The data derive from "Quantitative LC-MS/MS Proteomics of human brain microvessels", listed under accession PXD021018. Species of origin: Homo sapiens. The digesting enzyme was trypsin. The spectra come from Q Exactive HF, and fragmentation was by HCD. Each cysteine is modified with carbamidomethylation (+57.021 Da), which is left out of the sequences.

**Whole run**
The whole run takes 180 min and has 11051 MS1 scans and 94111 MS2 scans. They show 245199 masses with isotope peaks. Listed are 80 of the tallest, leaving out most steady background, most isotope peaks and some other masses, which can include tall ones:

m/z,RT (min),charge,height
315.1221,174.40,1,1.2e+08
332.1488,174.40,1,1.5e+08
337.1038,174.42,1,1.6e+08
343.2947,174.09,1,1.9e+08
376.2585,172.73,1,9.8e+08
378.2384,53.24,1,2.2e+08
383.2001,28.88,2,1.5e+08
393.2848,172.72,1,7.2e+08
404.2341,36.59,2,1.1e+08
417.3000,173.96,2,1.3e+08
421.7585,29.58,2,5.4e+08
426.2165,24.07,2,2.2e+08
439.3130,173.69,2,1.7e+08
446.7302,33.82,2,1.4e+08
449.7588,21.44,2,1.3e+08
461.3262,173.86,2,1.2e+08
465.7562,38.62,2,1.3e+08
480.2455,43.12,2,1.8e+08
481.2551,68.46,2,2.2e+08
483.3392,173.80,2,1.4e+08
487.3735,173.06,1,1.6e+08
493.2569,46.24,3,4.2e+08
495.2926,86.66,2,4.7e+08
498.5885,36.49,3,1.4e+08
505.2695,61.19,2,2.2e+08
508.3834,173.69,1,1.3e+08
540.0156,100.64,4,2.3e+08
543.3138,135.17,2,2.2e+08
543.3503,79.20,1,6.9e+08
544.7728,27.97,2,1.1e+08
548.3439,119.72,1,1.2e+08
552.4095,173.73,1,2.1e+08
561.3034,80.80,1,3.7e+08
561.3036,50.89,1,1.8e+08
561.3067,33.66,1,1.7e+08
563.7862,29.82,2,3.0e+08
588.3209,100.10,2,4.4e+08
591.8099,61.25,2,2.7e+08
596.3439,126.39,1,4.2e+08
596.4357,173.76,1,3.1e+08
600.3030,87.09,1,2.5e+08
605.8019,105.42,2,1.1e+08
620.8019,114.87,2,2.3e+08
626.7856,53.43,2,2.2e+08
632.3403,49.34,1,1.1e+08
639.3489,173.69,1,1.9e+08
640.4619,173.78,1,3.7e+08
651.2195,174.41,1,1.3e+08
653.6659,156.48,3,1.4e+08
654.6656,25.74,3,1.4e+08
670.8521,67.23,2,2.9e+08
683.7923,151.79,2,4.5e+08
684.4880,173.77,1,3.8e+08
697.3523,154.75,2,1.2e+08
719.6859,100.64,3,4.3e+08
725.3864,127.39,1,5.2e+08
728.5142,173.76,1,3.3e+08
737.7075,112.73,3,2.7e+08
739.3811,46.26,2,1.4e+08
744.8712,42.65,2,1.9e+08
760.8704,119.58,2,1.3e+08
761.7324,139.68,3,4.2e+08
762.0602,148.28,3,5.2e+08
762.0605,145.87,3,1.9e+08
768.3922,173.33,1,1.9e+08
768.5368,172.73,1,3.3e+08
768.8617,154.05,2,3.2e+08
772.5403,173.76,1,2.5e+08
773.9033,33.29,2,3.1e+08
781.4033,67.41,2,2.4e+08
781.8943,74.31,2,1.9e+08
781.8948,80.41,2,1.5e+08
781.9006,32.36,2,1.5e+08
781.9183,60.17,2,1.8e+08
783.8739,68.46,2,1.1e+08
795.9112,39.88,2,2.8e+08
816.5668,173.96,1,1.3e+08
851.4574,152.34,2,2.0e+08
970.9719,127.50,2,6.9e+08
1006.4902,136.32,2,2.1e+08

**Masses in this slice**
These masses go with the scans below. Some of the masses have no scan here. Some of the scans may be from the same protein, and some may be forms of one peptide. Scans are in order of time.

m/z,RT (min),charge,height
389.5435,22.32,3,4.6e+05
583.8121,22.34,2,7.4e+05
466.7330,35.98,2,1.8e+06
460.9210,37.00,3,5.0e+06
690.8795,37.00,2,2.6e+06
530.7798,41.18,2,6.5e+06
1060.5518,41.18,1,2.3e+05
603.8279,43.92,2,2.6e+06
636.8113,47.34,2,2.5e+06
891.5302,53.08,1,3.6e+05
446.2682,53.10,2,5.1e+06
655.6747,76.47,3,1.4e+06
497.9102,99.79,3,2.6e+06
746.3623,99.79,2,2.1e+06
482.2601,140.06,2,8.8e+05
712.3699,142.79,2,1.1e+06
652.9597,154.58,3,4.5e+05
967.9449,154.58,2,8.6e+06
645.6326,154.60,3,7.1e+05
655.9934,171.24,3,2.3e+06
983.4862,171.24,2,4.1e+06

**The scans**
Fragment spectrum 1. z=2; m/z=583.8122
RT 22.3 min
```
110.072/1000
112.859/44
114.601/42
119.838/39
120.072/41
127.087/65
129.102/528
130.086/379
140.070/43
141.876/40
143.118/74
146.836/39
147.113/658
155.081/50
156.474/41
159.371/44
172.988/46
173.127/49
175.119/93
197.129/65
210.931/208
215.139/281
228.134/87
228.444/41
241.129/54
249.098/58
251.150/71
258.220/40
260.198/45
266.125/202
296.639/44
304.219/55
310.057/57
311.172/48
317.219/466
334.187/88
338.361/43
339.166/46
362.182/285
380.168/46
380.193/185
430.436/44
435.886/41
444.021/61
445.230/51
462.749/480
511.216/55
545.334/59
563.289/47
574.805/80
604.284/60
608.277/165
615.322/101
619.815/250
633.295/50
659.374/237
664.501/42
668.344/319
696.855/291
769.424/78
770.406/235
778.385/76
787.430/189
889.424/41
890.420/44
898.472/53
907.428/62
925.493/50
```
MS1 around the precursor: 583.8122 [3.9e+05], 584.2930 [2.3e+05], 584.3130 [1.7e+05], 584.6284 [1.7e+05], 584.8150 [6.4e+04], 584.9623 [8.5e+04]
First choice: ELHQNLDGLK (0.99)
From: Laminin subunit alpha-2 (LAMA2, P24043)
Marked peaks: 110.07 (immonium H), 147.11 (y1), 129.10 (y1-H2O), 462.75 (y8^2+), 317.22 (y3), 130.09 (y1-NH3), 362.18 (b3-H2O), 215.14 (a2), 659.37 (y6), 770.41 (y7-NH3), 266.13 (internal-HQ), 787.43 (y7), 380.19 (b3), 228.13 (internal-NL), 574.81 (prec-H2O^2+), 769.42 (y7-H2O), 251.15 (internal-LH), 907.43 (b8), 604.28 (b5-H2O), 545.33 (y5), 380.17 (internal-HQN), 260.20 (y2), 890.42 (b8-H2O M+1), 889.42 (b8-H2O)

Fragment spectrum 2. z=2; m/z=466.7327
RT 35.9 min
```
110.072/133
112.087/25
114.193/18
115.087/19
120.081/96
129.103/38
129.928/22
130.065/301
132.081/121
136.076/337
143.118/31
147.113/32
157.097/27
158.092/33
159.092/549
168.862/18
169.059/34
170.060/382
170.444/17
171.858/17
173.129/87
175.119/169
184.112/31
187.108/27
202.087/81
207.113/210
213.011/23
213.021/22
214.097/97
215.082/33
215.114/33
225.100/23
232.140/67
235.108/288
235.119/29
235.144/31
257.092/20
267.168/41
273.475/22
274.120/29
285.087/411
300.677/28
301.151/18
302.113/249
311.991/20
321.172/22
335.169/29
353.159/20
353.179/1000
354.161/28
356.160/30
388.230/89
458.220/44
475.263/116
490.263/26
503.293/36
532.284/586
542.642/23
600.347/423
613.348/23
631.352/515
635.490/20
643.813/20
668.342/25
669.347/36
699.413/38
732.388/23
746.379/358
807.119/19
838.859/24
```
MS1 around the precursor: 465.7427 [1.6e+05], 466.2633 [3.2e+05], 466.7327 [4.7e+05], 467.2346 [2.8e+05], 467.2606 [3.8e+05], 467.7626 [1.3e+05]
First choice: WDVGSGVGR (0.99)
From: Laminin subunit alpha-2 (LAMA2, P24043)
Marked peaks: 532.28 (y6), 159.09 (immonium W), 631.35 (y7), 746.38 (y8), 302.11 (b2), 175.12 (y1), 475.26 (y5), 388.23 (y4), 232.14 (y2), 458.22 (prec-NH3^2+), 215.11 (y2-NH3), 158.09 (y1-NH3), 274.12 (a2), 112.09 (immonium R-NH3), 301.15 (internal-VGSG)

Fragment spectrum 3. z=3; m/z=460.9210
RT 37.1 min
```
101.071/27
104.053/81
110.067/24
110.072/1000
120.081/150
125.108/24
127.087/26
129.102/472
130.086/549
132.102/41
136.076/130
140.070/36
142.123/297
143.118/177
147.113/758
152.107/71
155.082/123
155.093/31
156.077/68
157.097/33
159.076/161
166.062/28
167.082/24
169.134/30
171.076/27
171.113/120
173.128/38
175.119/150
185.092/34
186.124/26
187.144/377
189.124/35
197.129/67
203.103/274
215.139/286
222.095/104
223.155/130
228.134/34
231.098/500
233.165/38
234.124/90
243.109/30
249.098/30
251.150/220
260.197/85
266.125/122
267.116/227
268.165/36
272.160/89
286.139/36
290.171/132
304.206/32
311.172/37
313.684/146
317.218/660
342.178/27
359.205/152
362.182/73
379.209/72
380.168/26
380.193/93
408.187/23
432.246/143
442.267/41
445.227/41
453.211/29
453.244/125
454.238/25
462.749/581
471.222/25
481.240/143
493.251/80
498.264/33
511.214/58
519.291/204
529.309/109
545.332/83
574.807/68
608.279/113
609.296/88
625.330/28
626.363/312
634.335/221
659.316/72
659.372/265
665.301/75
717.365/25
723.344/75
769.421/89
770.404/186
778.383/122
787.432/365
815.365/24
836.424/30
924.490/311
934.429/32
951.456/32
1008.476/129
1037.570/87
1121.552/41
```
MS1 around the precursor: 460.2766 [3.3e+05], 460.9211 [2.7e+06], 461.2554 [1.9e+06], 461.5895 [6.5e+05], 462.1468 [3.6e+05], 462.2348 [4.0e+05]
Against scan 1, this peptide measures about 214.13 Da heavier. Shared peaks include scan 1's y1, y2, y3, y5, y6, y7 and y8^2+. Moved by the same mass: that scan's b8 to 1121.55 (b10 here).
First choice: ITELHQNLDGLK (0.99)
From: Laminin subunit alpha-2 (LAMA2, P24043)
Marked peaks: 110.07 (immonium H), 147.11 (y1), 317.22 (y3), 462.75 (y8^2+), 130.09 (y1-NH3), 231.10 (internal-TE), 129.10 (y1-H2O), 187.14 (a2), 787.43 (y7), 924.49 (y8), 215.14 (b2), 203.10 (internal-TE-CO), 659.37 (y6), 634.34 (y11^2+), 251.15 (internal-LH), 519.29 (y9^2+), 770.40 (y7-NH3), 143.12 (internal-GL-CO), 432.25 (y4), 481.24 (internal-TELH), 223.16 (internal-LH-CO), 266.13 (internal-HQ), 171.11 (internal-GL), 380.19 (internal-ELH), 769.42 (y7-H2O), 1037.57 (y9), 260.20 (y2), 545.33 (y5), 493.25 (internal-LHQN), 362.18 (internal-ELH-H2O), 379.21 (internal-LHQ), 574.81 (y10-H2O^2+), 197.13 (b2-H2O), 1121.55 (b10), 286.14 (internal-LDG), 228.13 (internal-NL), 243.11 (internal-QN), 836.42 (b7), 625.33 (y11-H2O^2+), 101.07 (immonium Q), 380.17 (internal-HQN), 454.24 (y8-NH3^2+), 471.22 (internal-QNLD)

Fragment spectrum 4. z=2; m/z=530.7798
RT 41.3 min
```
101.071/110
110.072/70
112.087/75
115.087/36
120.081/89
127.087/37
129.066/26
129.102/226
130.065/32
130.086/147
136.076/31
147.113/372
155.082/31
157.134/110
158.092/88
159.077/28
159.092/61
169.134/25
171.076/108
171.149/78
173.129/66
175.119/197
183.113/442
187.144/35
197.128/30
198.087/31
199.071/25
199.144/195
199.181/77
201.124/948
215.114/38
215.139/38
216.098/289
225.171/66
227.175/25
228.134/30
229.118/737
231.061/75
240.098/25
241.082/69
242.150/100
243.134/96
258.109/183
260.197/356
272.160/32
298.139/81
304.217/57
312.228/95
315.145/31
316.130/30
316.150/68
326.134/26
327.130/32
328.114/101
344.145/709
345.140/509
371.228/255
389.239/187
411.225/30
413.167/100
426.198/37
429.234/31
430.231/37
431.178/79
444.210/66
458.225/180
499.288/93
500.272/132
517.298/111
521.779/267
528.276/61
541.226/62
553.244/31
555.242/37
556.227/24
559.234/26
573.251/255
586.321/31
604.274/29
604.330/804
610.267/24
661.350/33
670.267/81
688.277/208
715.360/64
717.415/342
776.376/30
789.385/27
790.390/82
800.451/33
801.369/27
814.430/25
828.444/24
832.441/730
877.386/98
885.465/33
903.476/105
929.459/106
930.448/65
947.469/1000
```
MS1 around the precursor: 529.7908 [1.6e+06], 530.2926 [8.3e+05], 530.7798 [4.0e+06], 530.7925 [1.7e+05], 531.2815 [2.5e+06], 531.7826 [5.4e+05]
First choice: IDDLSQEIK (0.99)
From: Laminin subunit alpha-2 (LAMA2, P24043)
Marked peaks: 947.47 (y8), 201.12 (a2), 604.33 (y5), 229.12 (b2), 832.44 (y7), 344.15 (b3), 345.14 (internal-SQE), 147.11 (y1), 260.20 (y2), 717.42 (y6), 216.10 (internal-SQ), 521.78 (prec-H2O^2+), 371.23 (y3-H2O), 129.10 (y1-H2O), 389.24 (y3), 258.11 (internal-QE), 458.23 (internal-LSQE), 130.09 (y1-NH3), 500.27 (y4-NH3), 517.30 (y4), 101.07 (immonium Q), 929.46 (y8-H2O), 243.13 (internal-EI), 499.29 (y4-H2O), 431.18 (internal-DDLS), 231.06 (internal-DD), 316.15 (a3), 444.21 (internal-DLSQ), 930.45 (y8-NH3), 215.14 (internal-EI-CO), 327.13 (internal-SQE-H2O), 198.09 (internal-SQ-H2O), 586.32 (y5-H2O), 801.37 (b7), 326.13 (b3-H2O), 814.43 (y7-H2O), 240.10 (internal-QE-H2O)

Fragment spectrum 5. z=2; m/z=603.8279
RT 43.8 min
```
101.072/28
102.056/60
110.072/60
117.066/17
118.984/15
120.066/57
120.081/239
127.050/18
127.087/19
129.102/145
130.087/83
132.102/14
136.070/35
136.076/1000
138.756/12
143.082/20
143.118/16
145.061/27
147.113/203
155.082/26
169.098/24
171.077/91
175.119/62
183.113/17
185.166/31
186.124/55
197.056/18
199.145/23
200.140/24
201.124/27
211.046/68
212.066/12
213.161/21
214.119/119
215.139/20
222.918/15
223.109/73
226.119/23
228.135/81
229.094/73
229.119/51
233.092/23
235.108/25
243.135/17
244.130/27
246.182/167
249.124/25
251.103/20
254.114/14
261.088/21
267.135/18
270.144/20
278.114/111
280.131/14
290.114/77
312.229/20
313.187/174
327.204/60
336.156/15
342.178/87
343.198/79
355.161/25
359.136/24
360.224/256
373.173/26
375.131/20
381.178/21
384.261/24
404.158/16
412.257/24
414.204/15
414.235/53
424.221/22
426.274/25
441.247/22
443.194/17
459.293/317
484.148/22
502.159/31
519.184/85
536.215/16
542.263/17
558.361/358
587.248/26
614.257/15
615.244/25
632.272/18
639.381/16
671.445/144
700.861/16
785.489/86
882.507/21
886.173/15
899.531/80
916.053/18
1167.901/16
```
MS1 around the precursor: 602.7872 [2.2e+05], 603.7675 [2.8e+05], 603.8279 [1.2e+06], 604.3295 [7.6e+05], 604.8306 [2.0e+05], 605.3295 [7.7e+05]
First choice: GSYNNIVVNVK (0.99)
From: Laminin subunit alpha-2 (LAMA2, P24043)
Marked peaks: 136.08 (immonium Y), 558.36 (y5), 459.29 (y4), 360.22 (y3), 147.11 (y1), 313.19 (internal-VVN), 246.18 (y2), 129.10 (y1-H2O), 671.45 (y6), 214.12 (internal-VN), 278.11 (internal-YN), 342.18 (internal-NNI), 785.49 (y7), 519.18 (b5-NH3), 130.09 (y1-NH3), 228.14 (internal-NI), 899.53 (y8), 343.20 (y3-NH3), 290.11 (b3-H2O), 223.11 (internal-SY-CO), 229.09 (internal-NN), 327.20 (internal-NIV), 186.12 (internal-VN-CO), 185.17 (internal-IV-CO), 145.06 (b2), 426.27 (internal-NIVV), 200.14 (internal-NI-CO), 412.26 (internal-VVNV), 199.15 (internal-VV), 233.09 (internal-SY-H2O), 441.25 (internal-NNIV), 213.16 (internal-IV), 882.51 (y8-NH3), 312.23 (internal-IVV), 251.10 (internal-SY), 632.27 (b6-NH3), 127.05 (b2-H2O), 117.07 (a2), 404.16 (b4-H2O), 536.22 (b5), 280.13 (a3)

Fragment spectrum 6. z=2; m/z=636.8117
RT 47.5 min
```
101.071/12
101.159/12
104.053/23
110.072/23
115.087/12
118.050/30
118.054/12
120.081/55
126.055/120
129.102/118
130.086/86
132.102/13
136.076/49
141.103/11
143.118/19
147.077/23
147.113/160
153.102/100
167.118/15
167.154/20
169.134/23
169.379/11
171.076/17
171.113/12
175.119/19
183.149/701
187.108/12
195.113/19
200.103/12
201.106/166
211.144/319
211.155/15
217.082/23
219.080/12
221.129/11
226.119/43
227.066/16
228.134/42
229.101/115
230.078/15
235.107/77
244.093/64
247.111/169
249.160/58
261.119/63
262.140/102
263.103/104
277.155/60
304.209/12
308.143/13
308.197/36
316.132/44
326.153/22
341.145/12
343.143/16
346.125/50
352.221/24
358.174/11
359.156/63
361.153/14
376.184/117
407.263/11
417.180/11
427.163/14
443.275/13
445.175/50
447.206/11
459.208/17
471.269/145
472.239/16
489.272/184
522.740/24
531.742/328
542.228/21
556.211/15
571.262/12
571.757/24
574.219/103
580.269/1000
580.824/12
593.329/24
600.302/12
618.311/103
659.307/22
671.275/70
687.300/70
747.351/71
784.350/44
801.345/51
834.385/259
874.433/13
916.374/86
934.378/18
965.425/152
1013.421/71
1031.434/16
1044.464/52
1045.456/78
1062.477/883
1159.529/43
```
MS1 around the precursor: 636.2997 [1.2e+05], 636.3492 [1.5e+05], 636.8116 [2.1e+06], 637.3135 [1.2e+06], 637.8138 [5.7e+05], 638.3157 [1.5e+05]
First choice: LPPMSEELNDK (0.99)
From: Laminin subunit alpha-2 (LAMA2, P24043)
Marked peaks: 580.27 (y10^2+), 1062.48 (y9), 183.15 (a2), 531.74 (y9^2+), 211.14 (b2), 834.39 (y7), 489.27 (y4), 201.11 (internal-PM-CO), 147.11 (y1), 965.43 (y8), 129.10 (y1-H2O), 376.18 (y3), 229.10 (internal-PM), 574.22 (internal-PMSEE), 618.31 (y5), 262.14 (y2), 130.09 (y1-NH3), 1045.46 (y9-NH3), 747.35 (y6), 671.28 (internal-PPMSEE), 687.30 (internal-PMSEEL), 359.16 (y3-NH3), 1044.46 (y9-H2O), 445.18 (internal-PMSE), 346.13 (internal-SEE), 316.13 (internal-PMS), 784.35 (b7), 1159.53 (y10), 228.13 (internal-LN), 308.20 (b3), 522.74 (y9-H2O^2+), 571.76 (y10-NH3^2+), 104.05 (immonium M), 217.08 (internal-SE), 326.15 (internal-PPM), 542.23 (internal-PPMSE), 195.11 (internal-PP), 459.21 (internal-SEEL), 472.24 (y4-NH3), 230.08 (internal-ND), 167.12 (internal-PP-CO), 219.08 (internal-MS), 571.26 (y10-H2O^2+), 600.30 (y5-H2O), 358.17 (y3-H2O)

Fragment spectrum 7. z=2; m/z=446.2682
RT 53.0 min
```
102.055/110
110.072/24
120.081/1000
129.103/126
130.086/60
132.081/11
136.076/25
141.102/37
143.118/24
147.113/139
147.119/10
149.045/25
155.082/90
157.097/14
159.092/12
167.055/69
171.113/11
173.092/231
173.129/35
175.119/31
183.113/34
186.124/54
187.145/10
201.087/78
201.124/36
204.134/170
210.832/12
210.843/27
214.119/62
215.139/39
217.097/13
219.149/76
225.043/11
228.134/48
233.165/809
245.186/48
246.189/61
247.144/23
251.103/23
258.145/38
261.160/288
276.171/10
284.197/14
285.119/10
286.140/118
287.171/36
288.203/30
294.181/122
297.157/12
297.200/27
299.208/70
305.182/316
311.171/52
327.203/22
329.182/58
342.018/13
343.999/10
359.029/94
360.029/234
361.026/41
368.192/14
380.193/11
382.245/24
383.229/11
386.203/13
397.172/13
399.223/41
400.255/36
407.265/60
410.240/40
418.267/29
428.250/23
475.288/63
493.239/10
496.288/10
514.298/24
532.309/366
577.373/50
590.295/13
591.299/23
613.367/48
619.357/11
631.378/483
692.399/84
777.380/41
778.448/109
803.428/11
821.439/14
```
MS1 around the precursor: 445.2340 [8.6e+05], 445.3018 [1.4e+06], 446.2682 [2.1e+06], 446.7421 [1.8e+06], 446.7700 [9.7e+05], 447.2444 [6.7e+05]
First choice: LFVGGLTGK (0.99)
From: Laminin subunit alpha-2 (LAMA2, P24043)
Marked peaks: 120.08 (immonium F), 233.17 (a2), 631.38 (y7), 532.31 (y6), 305.18 (y3), 261.16 (b2), 204.13 (y2), 147.11 (y1), 129.10 (y1-H2O), 778.45 (y8), 219.15 (internal-FV-CO), 475.29 (y5), 214.12 (internal-VGG), 130.09 (y1-NH3), 329.18 (internal-GGLT), 186.12 (y2-H2O), 613.37 (y7-H2O), 228.13 (internal-GGL), 215.14 (internal-LT), 258.15 (y6-NH3^2+), 400.26 (y4-H2O), 201.12 (y4-NH3^2+), 287.17 (y3-H2O), 418.27 (y4), 143.12 (internal-GL-CO), 514.30 (y6-H2O), 247.14 (internal-FV), 327.20 (internal-VGGL), 157.10 (internal-VG), 171.11 (internal-GL), 187.15 (internal-LT-CO)

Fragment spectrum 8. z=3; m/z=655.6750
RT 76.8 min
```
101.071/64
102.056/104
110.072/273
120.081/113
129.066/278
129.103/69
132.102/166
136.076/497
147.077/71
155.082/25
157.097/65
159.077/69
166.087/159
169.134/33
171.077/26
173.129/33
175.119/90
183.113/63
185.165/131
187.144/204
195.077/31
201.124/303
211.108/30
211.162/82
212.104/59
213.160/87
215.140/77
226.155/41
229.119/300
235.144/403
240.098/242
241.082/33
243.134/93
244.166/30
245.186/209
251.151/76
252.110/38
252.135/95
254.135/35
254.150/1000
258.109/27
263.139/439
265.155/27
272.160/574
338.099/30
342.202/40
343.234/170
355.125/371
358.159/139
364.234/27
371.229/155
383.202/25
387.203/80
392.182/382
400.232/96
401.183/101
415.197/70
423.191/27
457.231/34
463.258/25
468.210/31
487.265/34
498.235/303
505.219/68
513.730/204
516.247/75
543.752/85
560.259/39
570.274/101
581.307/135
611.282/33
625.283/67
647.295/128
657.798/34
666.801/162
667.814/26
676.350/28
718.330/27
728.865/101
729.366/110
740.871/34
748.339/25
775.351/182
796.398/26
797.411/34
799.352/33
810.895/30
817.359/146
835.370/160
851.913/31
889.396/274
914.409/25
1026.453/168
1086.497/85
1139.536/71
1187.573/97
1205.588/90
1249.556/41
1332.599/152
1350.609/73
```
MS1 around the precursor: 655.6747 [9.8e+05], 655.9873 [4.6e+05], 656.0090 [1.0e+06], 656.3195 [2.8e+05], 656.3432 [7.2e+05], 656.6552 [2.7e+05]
First choice: ASIVPSTHHSTSPPGYTIL (0.80) / something else (0.20)
From: Laminin subunit alpha-2 (LAMA2, P24043), if the peptide is right
Marked peaks: 254.15 (b3-H2O), 272.16 (b3), 136.08 (immonium Y), 110.07 (immonium H), 245.19 (y2), 343.23 (a4), 132.10 (y1), 371.23 (b4), 729.37 (b15^2+ M+1), 728.87 (b15^2+), 1187.57 (b12-H2O), 252.14 (internal-PPG), 1205.59 (b12), 516.25 (internal-PPGYT), 415.20 (internal-PPGY), 159.08 (b2), 560.26 (internal-PSTHH), 851.91 (b17-H2O^2+), 244.17 (a3)

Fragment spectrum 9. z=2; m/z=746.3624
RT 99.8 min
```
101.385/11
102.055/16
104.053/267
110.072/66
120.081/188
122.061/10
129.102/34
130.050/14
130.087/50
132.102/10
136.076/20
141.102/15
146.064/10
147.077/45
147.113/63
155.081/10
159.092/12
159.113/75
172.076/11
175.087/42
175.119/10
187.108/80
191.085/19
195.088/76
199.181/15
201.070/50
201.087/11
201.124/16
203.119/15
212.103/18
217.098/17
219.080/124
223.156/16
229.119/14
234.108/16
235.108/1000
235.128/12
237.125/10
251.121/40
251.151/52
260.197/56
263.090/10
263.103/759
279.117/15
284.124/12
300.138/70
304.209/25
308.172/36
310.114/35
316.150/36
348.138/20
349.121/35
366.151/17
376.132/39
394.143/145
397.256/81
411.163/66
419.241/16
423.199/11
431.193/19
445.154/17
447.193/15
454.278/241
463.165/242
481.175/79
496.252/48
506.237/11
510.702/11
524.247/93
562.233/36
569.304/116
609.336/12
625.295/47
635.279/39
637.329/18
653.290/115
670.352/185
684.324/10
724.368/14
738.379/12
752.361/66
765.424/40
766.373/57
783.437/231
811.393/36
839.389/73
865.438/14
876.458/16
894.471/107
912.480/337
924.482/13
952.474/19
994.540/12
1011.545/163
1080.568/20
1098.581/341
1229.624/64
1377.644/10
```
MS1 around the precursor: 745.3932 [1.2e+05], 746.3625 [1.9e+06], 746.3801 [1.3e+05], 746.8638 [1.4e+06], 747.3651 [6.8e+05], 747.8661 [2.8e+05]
First choice: DFMSVELTDGHIK (0.99)
From: Laminin subunit alpha-2 (LAMA2, P24043)
Marked peaks: 235.11 (a2), 263.10 (b2), 1098.58 (y10), 912.48 (y8), 104.05 (immonium M), 463.17 (b4-H2O), 454.28 (y4), 783.44 (y7), 120.08 (immonium F), 670.35 (y6), 1011.55 (y9), 394.14 (b3), 219.08 (internal-MS), 569.30 (y5), 894.47 (y8-H2O), 397.26 (y3), 187.11 (internal-SV), 481.18 (b4), 195.09 (internal-GH), 159.11 (internal-SV-CO), 110.07 (immonium H), 411.16 (internal-TDGH), 1229.62 (y11), 147.11 (y1), 260.20 (y2), 251.15 (internal-HI), 201.07 (internal-MS-H2O), 130.09 (y1-NH3), 765.42 (y7-H2O), 251.12 (internal-FM-CO), 376.13 (b3-H2O), 308.17 (internal-GHI), 316.15 (internal-SVE), 562.23 (b5-H2O), 310.11 (internal-DGH), 129.10 (y1-H2O), 1080.57 (y10-H2O), 191.09 (internal-MS-CO), 366.15 (a3), 201.12 (internal-VE-CO), 223.16 (internal-HI-CO), 102.06 (immonium E), 447.19 (internal-MSVE), 279.12 (internal-FM), 229.12 (internal-VE), 423.20 (internal-DGHI)

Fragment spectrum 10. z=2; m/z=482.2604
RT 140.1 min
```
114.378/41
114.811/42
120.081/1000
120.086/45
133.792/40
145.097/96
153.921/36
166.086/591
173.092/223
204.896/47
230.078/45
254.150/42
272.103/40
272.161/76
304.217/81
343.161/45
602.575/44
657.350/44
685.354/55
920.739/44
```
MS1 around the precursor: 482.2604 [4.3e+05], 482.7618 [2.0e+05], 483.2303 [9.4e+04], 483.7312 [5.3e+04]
First choice: TAVADNLLF (0.98)
From: Laminin subunit alpha-2 (LAMA2, P24043)
Marked peaks: 120.08 (immonium F), 166.09 (y1), 173.09 (b2), 145.10 (a2), 272.16 (b3), 685.35 (b7), 230.08 (internal-DN), 343.16 (internal-DNL), 254.15 (b3-H2O)

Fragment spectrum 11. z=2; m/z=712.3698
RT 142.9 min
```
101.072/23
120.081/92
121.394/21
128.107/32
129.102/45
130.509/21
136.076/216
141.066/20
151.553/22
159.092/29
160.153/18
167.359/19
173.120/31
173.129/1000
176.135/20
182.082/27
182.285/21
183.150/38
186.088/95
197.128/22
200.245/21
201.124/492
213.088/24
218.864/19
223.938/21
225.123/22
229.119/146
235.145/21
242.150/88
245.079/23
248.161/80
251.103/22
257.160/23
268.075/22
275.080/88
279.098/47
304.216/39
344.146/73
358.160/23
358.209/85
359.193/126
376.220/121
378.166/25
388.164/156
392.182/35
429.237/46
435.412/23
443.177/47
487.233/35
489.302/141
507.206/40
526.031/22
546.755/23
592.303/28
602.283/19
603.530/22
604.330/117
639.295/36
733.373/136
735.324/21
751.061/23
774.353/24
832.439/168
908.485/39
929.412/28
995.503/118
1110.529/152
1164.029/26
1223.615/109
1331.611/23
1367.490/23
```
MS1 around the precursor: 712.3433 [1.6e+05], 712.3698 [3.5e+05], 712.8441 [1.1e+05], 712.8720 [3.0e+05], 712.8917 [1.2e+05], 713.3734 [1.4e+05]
First choice: SIIDYVEDIQTK (0.99)
From: Laminin subunit alpha-2 (LAMA2, P24043)
Marked peaks: 173.13 (a2), 201.12 (b2), 136.08 (immonium Y), 832.44 (y7), 1110.53 (y9), 229.12 (internal-ID), 489.30 (y4), 733.37 (y6), 359.19 (y3-NH3), 376.22 (y3), 995.50 (y8), 604.33 (y5), 1223.62 (y10), 242.15 (internal-IQ), 358.21 (y3-H2O), 248.16 (y2), 344.15 (internal-VED), 279.10 (internal-DY), 429.24 (b4), 129.10 (y1-H2O), 507.21 (internal-DYVE), 392.18 (internal-IDY), 592.30 (b5), 378.17 (internal-DYV), 245.08 (internal-ED), 358.16 (internal-EDI), 101.07 (immonium Q), 251.10 (internal-DY-CO)

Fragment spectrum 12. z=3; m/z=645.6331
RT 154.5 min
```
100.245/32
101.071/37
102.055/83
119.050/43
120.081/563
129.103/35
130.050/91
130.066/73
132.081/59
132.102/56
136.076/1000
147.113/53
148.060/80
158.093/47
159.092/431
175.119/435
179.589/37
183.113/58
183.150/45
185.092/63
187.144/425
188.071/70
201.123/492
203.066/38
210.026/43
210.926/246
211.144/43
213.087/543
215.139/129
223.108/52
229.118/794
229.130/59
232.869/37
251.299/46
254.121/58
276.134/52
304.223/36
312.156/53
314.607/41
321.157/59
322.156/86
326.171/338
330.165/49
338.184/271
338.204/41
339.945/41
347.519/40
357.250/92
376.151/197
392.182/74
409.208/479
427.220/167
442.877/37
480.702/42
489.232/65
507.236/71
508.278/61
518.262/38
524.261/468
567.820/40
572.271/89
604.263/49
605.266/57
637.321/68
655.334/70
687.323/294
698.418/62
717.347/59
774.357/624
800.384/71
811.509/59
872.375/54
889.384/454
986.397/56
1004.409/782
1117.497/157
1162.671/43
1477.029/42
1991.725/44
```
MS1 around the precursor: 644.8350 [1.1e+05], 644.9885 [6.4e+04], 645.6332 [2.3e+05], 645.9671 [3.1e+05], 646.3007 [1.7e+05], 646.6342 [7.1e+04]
First choice: VEYPDLTIDDSYWYR (0.99)
From: Laminin subunit alpha-2 (LAMA2, P24043)
Marked peaks: 136.08 (immonium Y), 229.12 (b2), 1004.41 (y7), 774.36 (y5), 213.09 (internal-PD), 201.12 (a2), 524.26 (y3), 889.38 (y6), 175.12 (y1), 159.09 (immonium W), 187.14 (internal-LT-CO), 326.17 (internal-PDL), 687.32 (y4), 338.18 (y2), 376.15 (internal-YPD), 427.22 (internal-PDLT), 1117.50 (y8), 215.14 (internal-LT), 102.06 (immonium E), 392.18 (b3), 507.24 (y3-NH3), 800.38 (b7-H2O), 655.33 (internal-PDLTID), 489.23 (b4), 185.09 (internal-PD-CO), 717.35 (b6), 321.16 (y2-NH3), 254.12 (y3-NH3^2+), 986.40 (y7-H2O), 312.16 (internal-DLT-H2O), 330.17 (internal-DLT), 604.26 (b5), 158.09 (y1-NH3), 203.07 (internal-DS)

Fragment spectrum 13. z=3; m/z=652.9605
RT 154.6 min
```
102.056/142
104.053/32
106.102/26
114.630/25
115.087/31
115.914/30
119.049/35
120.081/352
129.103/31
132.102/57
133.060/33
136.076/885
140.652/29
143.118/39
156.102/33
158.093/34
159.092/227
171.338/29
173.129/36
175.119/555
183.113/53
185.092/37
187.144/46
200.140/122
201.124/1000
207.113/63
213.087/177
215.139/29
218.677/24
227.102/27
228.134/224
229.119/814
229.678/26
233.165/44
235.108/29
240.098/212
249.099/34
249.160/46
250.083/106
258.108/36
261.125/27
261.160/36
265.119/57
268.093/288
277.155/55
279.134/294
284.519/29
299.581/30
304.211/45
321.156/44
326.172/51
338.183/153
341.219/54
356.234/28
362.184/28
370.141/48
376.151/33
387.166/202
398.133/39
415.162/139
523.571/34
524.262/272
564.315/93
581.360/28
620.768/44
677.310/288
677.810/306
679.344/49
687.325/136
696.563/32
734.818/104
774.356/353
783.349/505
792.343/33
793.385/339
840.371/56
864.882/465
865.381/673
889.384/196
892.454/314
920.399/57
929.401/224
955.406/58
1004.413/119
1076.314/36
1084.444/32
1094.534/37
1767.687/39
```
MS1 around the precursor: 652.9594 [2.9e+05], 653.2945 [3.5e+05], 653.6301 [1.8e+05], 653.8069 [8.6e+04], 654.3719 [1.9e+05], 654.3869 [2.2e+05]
First choice: unidentified

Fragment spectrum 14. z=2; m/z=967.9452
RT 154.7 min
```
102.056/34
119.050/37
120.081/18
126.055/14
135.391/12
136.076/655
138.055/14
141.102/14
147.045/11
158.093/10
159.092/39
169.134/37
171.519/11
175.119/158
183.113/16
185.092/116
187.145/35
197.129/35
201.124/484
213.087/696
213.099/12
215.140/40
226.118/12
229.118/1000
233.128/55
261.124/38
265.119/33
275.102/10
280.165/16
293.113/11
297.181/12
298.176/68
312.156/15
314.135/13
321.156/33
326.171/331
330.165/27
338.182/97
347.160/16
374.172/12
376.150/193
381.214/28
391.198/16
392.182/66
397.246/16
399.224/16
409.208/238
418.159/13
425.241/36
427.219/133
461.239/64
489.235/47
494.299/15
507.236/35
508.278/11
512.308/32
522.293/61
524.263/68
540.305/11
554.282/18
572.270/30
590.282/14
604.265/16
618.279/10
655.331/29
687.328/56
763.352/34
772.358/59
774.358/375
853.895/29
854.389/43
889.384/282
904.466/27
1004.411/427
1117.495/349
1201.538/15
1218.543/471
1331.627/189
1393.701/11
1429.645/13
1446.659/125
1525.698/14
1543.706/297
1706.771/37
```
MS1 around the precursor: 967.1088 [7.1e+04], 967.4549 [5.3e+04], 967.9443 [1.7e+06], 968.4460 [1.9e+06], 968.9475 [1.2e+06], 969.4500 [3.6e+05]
Same neutral mass as scan 12, at another charge and at about the same time. Recurring here: that scan's y1, y2, y3, y4, y5, y6, y7 and y8.
First choice: VEYPDLTIDDSYWYR (0.99)
From: Laminin subunit alpha-2 (LAMA2, P24043)
Marked peaks: 229.12 (b2), 213.09 (internal-PD), 136.08 (immonium Y), 201.12 (a2), 1218.54 (y9), 1004.41 (y7), 774.36 (y5), 1117.50 (y8), 326.17 (internal-PDL), 1543.71 (y12), 889.38 (y6), 376.15 (internal-YPD), 1331.63 (y10), 175.12 (y1), 427.22 (internal-PDLT), 1446.66 (y11), 185.09 (internal-PD-CO), 338.18 (y2), 524.26 (y3), 392.18 (b3), 461.24 (a4), 772.36 (y12^2+), 687.33 (y4), 233.13 (internal-YP-CO), 489.24 (b4), 854.39 (y13^2+ M+1), 215.14 (internal-LT), 159.09 (immonium W), 261.12 (internal-YP), 1706.77 (y13), 187.15 (internal-LT-CO), 507.24 (y3-NH3), 197.13 (internal-LT-H2O), 763.35 (y12-H2O^2+), 102.06 (immonium E), 265.12 (internal-EY-CO), 321.16 (y2-NH3), 853.90 (y13^2+), 655.33 (internal-PDLTID), 330.17 (internal-DLT), 604.27 (b5), 312.16 (internal-DLT-H2O), 1525.70 (y12-H2O), 374.17 (b3-H2O), 540.31 (internal-PDLTI), 293.11 (internal-EY), 275.10 (internal-EY-H2O), 158.09 (y1-NH3)

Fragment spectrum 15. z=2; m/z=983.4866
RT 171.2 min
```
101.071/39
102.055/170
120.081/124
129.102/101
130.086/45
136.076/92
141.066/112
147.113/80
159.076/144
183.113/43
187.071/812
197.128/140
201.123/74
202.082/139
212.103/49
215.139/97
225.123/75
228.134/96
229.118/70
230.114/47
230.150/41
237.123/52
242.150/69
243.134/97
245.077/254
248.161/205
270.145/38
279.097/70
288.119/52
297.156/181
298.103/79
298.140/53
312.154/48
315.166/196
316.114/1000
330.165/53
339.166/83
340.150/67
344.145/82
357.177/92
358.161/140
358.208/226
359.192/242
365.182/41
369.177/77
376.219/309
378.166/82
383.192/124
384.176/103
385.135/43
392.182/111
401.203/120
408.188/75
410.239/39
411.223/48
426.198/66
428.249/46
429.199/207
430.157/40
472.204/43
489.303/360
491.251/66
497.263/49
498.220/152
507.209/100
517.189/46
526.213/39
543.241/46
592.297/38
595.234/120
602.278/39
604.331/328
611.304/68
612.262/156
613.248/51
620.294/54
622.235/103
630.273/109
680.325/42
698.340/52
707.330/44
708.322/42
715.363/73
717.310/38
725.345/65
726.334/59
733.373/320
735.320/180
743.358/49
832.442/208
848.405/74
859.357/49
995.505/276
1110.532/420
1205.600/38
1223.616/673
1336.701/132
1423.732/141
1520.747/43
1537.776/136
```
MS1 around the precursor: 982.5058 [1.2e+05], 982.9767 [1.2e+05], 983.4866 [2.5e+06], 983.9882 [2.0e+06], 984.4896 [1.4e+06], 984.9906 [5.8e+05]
Compared with scan 11, this peptide measures about 542.23 Da heavier. Recurring here: that scan's y3, y4, y5, y6, y7, y8, y9 and y10. Shifted by that mass: that scan's b2 to 743.36 (b7 here).
First choice: ADEINSIIDYVEDIQTK (0.99)
From: Laminin subunit alpha-2 (LAMA2, P24043)
Marked peaks: 316.11 (b3), 187.07 (b2), 1223.62 (y10), 1110.53 (y9), 489.30 (y4), 604.33 (y5), 733.37 (y6), 376.22 (y3), 995.51 (y8), 245.08 (internal-DE), 359.19 (y3-NH3), 358.21 (y3-H2O), 832.44 (y7), 429.20 (b4), 248.16 (y2), 315.17 (internal-INS), 297.16 (internal-INS-H2O), 102.06 (immonium E), 612.26 (b6-H2O), 159.08 (a2), 1423.73 (y12), 358.16 (internal-DEI), 202.08 (internal-NS), 1537.78 (y13), 1336.70 (y11), 401.20 (a4), 392.18 (internal-IDY), 630.27 (b6), 129.10 (y1-H2O), 507.21 (internal-DYVE), 243.13 (internal-EI), 215.14 (internal-EI-CO), 228.13 (internal-IN), 136.08 (immonium Y), 357.18 (internal-EIN), 339.17 (internal-EIN-H2O), 378.17 (internal-DYV), 344.15 (internal-VED), 147.11 (y1), 298.10 (b3-H2O), 225.12 (internal-EI-H2O), 201.12 (internal-SI), 715.36 (y6-H2O), 229.12 (internal-ID), 279.10 (internal-DY), 242.15 (internal-IQ), 340.15 (internal-DEI-H2O), 491.25 (internal-IDYV), 725.35 (b7-H2O), 726.33 (b7-NH3), 288.12 (a3), 613.25 (b6-NH3), 212.10 (internal-QT-H2O), 743.36 (b7), 230.11 (internal-QT), 543.24 (b5), 428.25 (internal-INSI), 130.09 (y1-NH3), 1520.75 (y13-NH3), 183.11 (internal-SI-H2O), 472.20 (internal-DEIN), 230.15 (y2-H2O), 602.28 (a6), 526.21 (b5-NH3), 101.07 (immonium Q), 1205.60 (y10-H2O)

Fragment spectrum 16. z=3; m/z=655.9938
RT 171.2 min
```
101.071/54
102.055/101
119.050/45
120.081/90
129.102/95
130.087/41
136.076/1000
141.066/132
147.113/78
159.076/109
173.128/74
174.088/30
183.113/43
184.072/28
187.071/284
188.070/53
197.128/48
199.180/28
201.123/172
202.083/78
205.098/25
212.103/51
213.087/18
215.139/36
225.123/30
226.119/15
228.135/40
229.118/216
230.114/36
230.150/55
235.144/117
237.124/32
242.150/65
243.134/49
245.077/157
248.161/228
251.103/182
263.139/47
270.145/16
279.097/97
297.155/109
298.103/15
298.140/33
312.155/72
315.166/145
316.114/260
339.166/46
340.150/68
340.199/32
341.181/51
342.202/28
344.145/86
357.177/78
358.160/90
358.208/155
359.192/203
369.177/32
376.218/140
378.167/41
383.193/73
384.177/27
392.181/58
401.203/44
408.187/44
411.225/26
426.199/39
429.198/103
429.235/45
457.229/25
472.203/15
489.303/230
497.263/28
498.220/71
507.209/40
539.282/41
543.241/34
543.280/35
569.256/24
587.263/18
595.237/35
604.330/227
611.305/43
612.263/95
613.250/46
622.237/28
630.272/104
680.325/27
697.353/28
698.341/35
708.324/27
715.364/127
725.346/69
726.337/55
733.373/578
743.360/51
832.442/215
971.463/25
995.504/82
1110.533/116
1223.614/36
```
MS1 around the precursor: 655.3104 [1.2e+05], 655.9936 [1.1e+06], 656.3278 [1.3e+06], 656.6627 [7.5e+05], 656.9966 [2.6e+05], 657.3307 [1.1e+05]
The same neutral mass as scan 15, in a different charge state and at about the same time. The peaks in common include that scan's y3, y4, y5, y6, y7, y8, y9 and y10.
First choice: ADEINSIIDYVEDIQTK (0.99)
From: Laminin subunit alpha-2 (LAMA2, P24043)
Marked peaks: 136.08 (immonium Y), 733.37 (y6), 187.07 (b2), 316.11 (b3), 489.30 (y4), 248.16 (y2), 604.33 (y5), 229.12 (internal-ID), 832.44 (y7), 359.19 (y3-NH3), 251.10 (internal-DY-CO), 201.12 (internal-SI), 245.08 (internal-DE), 358.21 (y3-H2O), 315.17 (internal-INS), 376.22 (y3), 715.36 (y6-H2O), 235.14 (internal-YV-CO), 1110.53 (y9), 159.08 (a2), 297.16 (internal-INS-H2O), 630.27 (b6), 429.20 (b4), 102.06 (immonium E), 279.10 (internal-DY), 129.10 (y1-H2O), 612.26 (b6-H2O), 358.16 (internal-DEI), 344.15 (internal-VED), 995.50 (y8), 357.18 (internal-EIN), 202.08 (internal-NS), 147.11 (y1), 173.13 (internal-SI-CO), 725.35 (b7-H2O), 340.15 (internal-DEI-H2O), 242.15 (internal-IQ), 392.18 (internal-IDY), 230.15 (y2-H2O), 726.34 (b7-NH3), 101.07 (immonium Q), 212.10 (internal-QT-H2O), 743.36 (b7), 243.13 (internal-EI), 263.14 (internal-YV), 339.17 (internal-EIN-H2O), 613.25 (b6-NH3), 429.24 (internal-SIID), 401.20 (a4), 183.11 (internal-SI-H2O), 378.17 (internal-DYV), 130.09 (y1-NH3), 228.14 (internal-IN), 507.21 (internal-DYVE), 230.11 (internal-QT), 215.14 (internal-EI-CO), 1223.61 (y10), 543.24 (b5), 174.09 (internal-NS-CO), 225.12 (internal-EI-H2O), 342.20 (internal-IID), 184.07 (internal-NS-H2O), 971.46 (b9), 457.23 (internal-VEDI), 298.10 (b3-H2O), 472.20 (internal-DEIN)

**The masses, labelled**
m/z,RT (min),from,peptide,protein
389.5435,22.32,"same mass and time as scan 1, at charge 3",ELHQNLDGLK,LAMA2
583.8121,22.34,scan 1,ELHQNLDGLK,LAMA2
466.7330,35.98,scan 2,WDVGSGVGR,LAMA2
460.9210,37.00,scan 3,ITELHQNLDGLK,LAMA2
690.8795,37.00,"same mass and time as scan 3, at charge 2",ITELHQNLDGLK,LAMA2
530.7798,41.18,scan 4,IDDLSQEIK,LAMA2
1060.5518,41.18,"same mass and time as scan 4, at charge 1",IDDLSQEIK,LAMA2
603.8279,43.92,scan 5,GSYNNIVVNVK,LAMA2
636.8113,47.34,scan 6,LPPMSEELNDK,LAMA2
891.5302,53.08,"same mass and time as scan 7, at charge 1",LFVGGLTGK,LAMA2
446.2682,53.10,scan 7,LFVGGLTGK,LAMA2
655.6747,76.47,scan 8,ASIVPSTHHSTSPPGYTIL (uncertain),"LAMA2, if the peptide is right"
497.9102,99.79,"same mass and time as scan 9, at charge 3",DFMSVELTDGHIK,LAMA2
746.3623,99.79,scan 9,DFMSVELTDGHIK,LAMA2
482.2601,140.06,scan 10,TAVADNLLF,LAMA2
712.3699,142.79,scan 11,SIIDYVEDIQTK,LAMA2
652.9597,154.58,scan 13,unknown,-
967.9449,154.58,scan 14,VEYPDLTIDDSYWYR,LAMA2
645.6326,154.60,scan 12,VEYPDLTIDDSYWYR,LAMA2
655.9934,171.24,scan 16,ADEINSIIDYVEDIQTK,LAMA2
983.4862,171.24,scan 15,ADEINSIIDYVEDIQTK,LAMA2

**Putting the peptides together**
- Scans 1, 2, 3, 4, 5, 6, 7, 9, 10, 11, 12, 14, 15 and 16: 12 peptides of Laminin subunit alpha-2 (LAMA2, P24043). These scans cover residues 1846-1882, 2055-2066, 2165-2184, 2208-2231, 2279-2287 and 2387-2399 of its 3122 residues. Scan 8 may belong here too.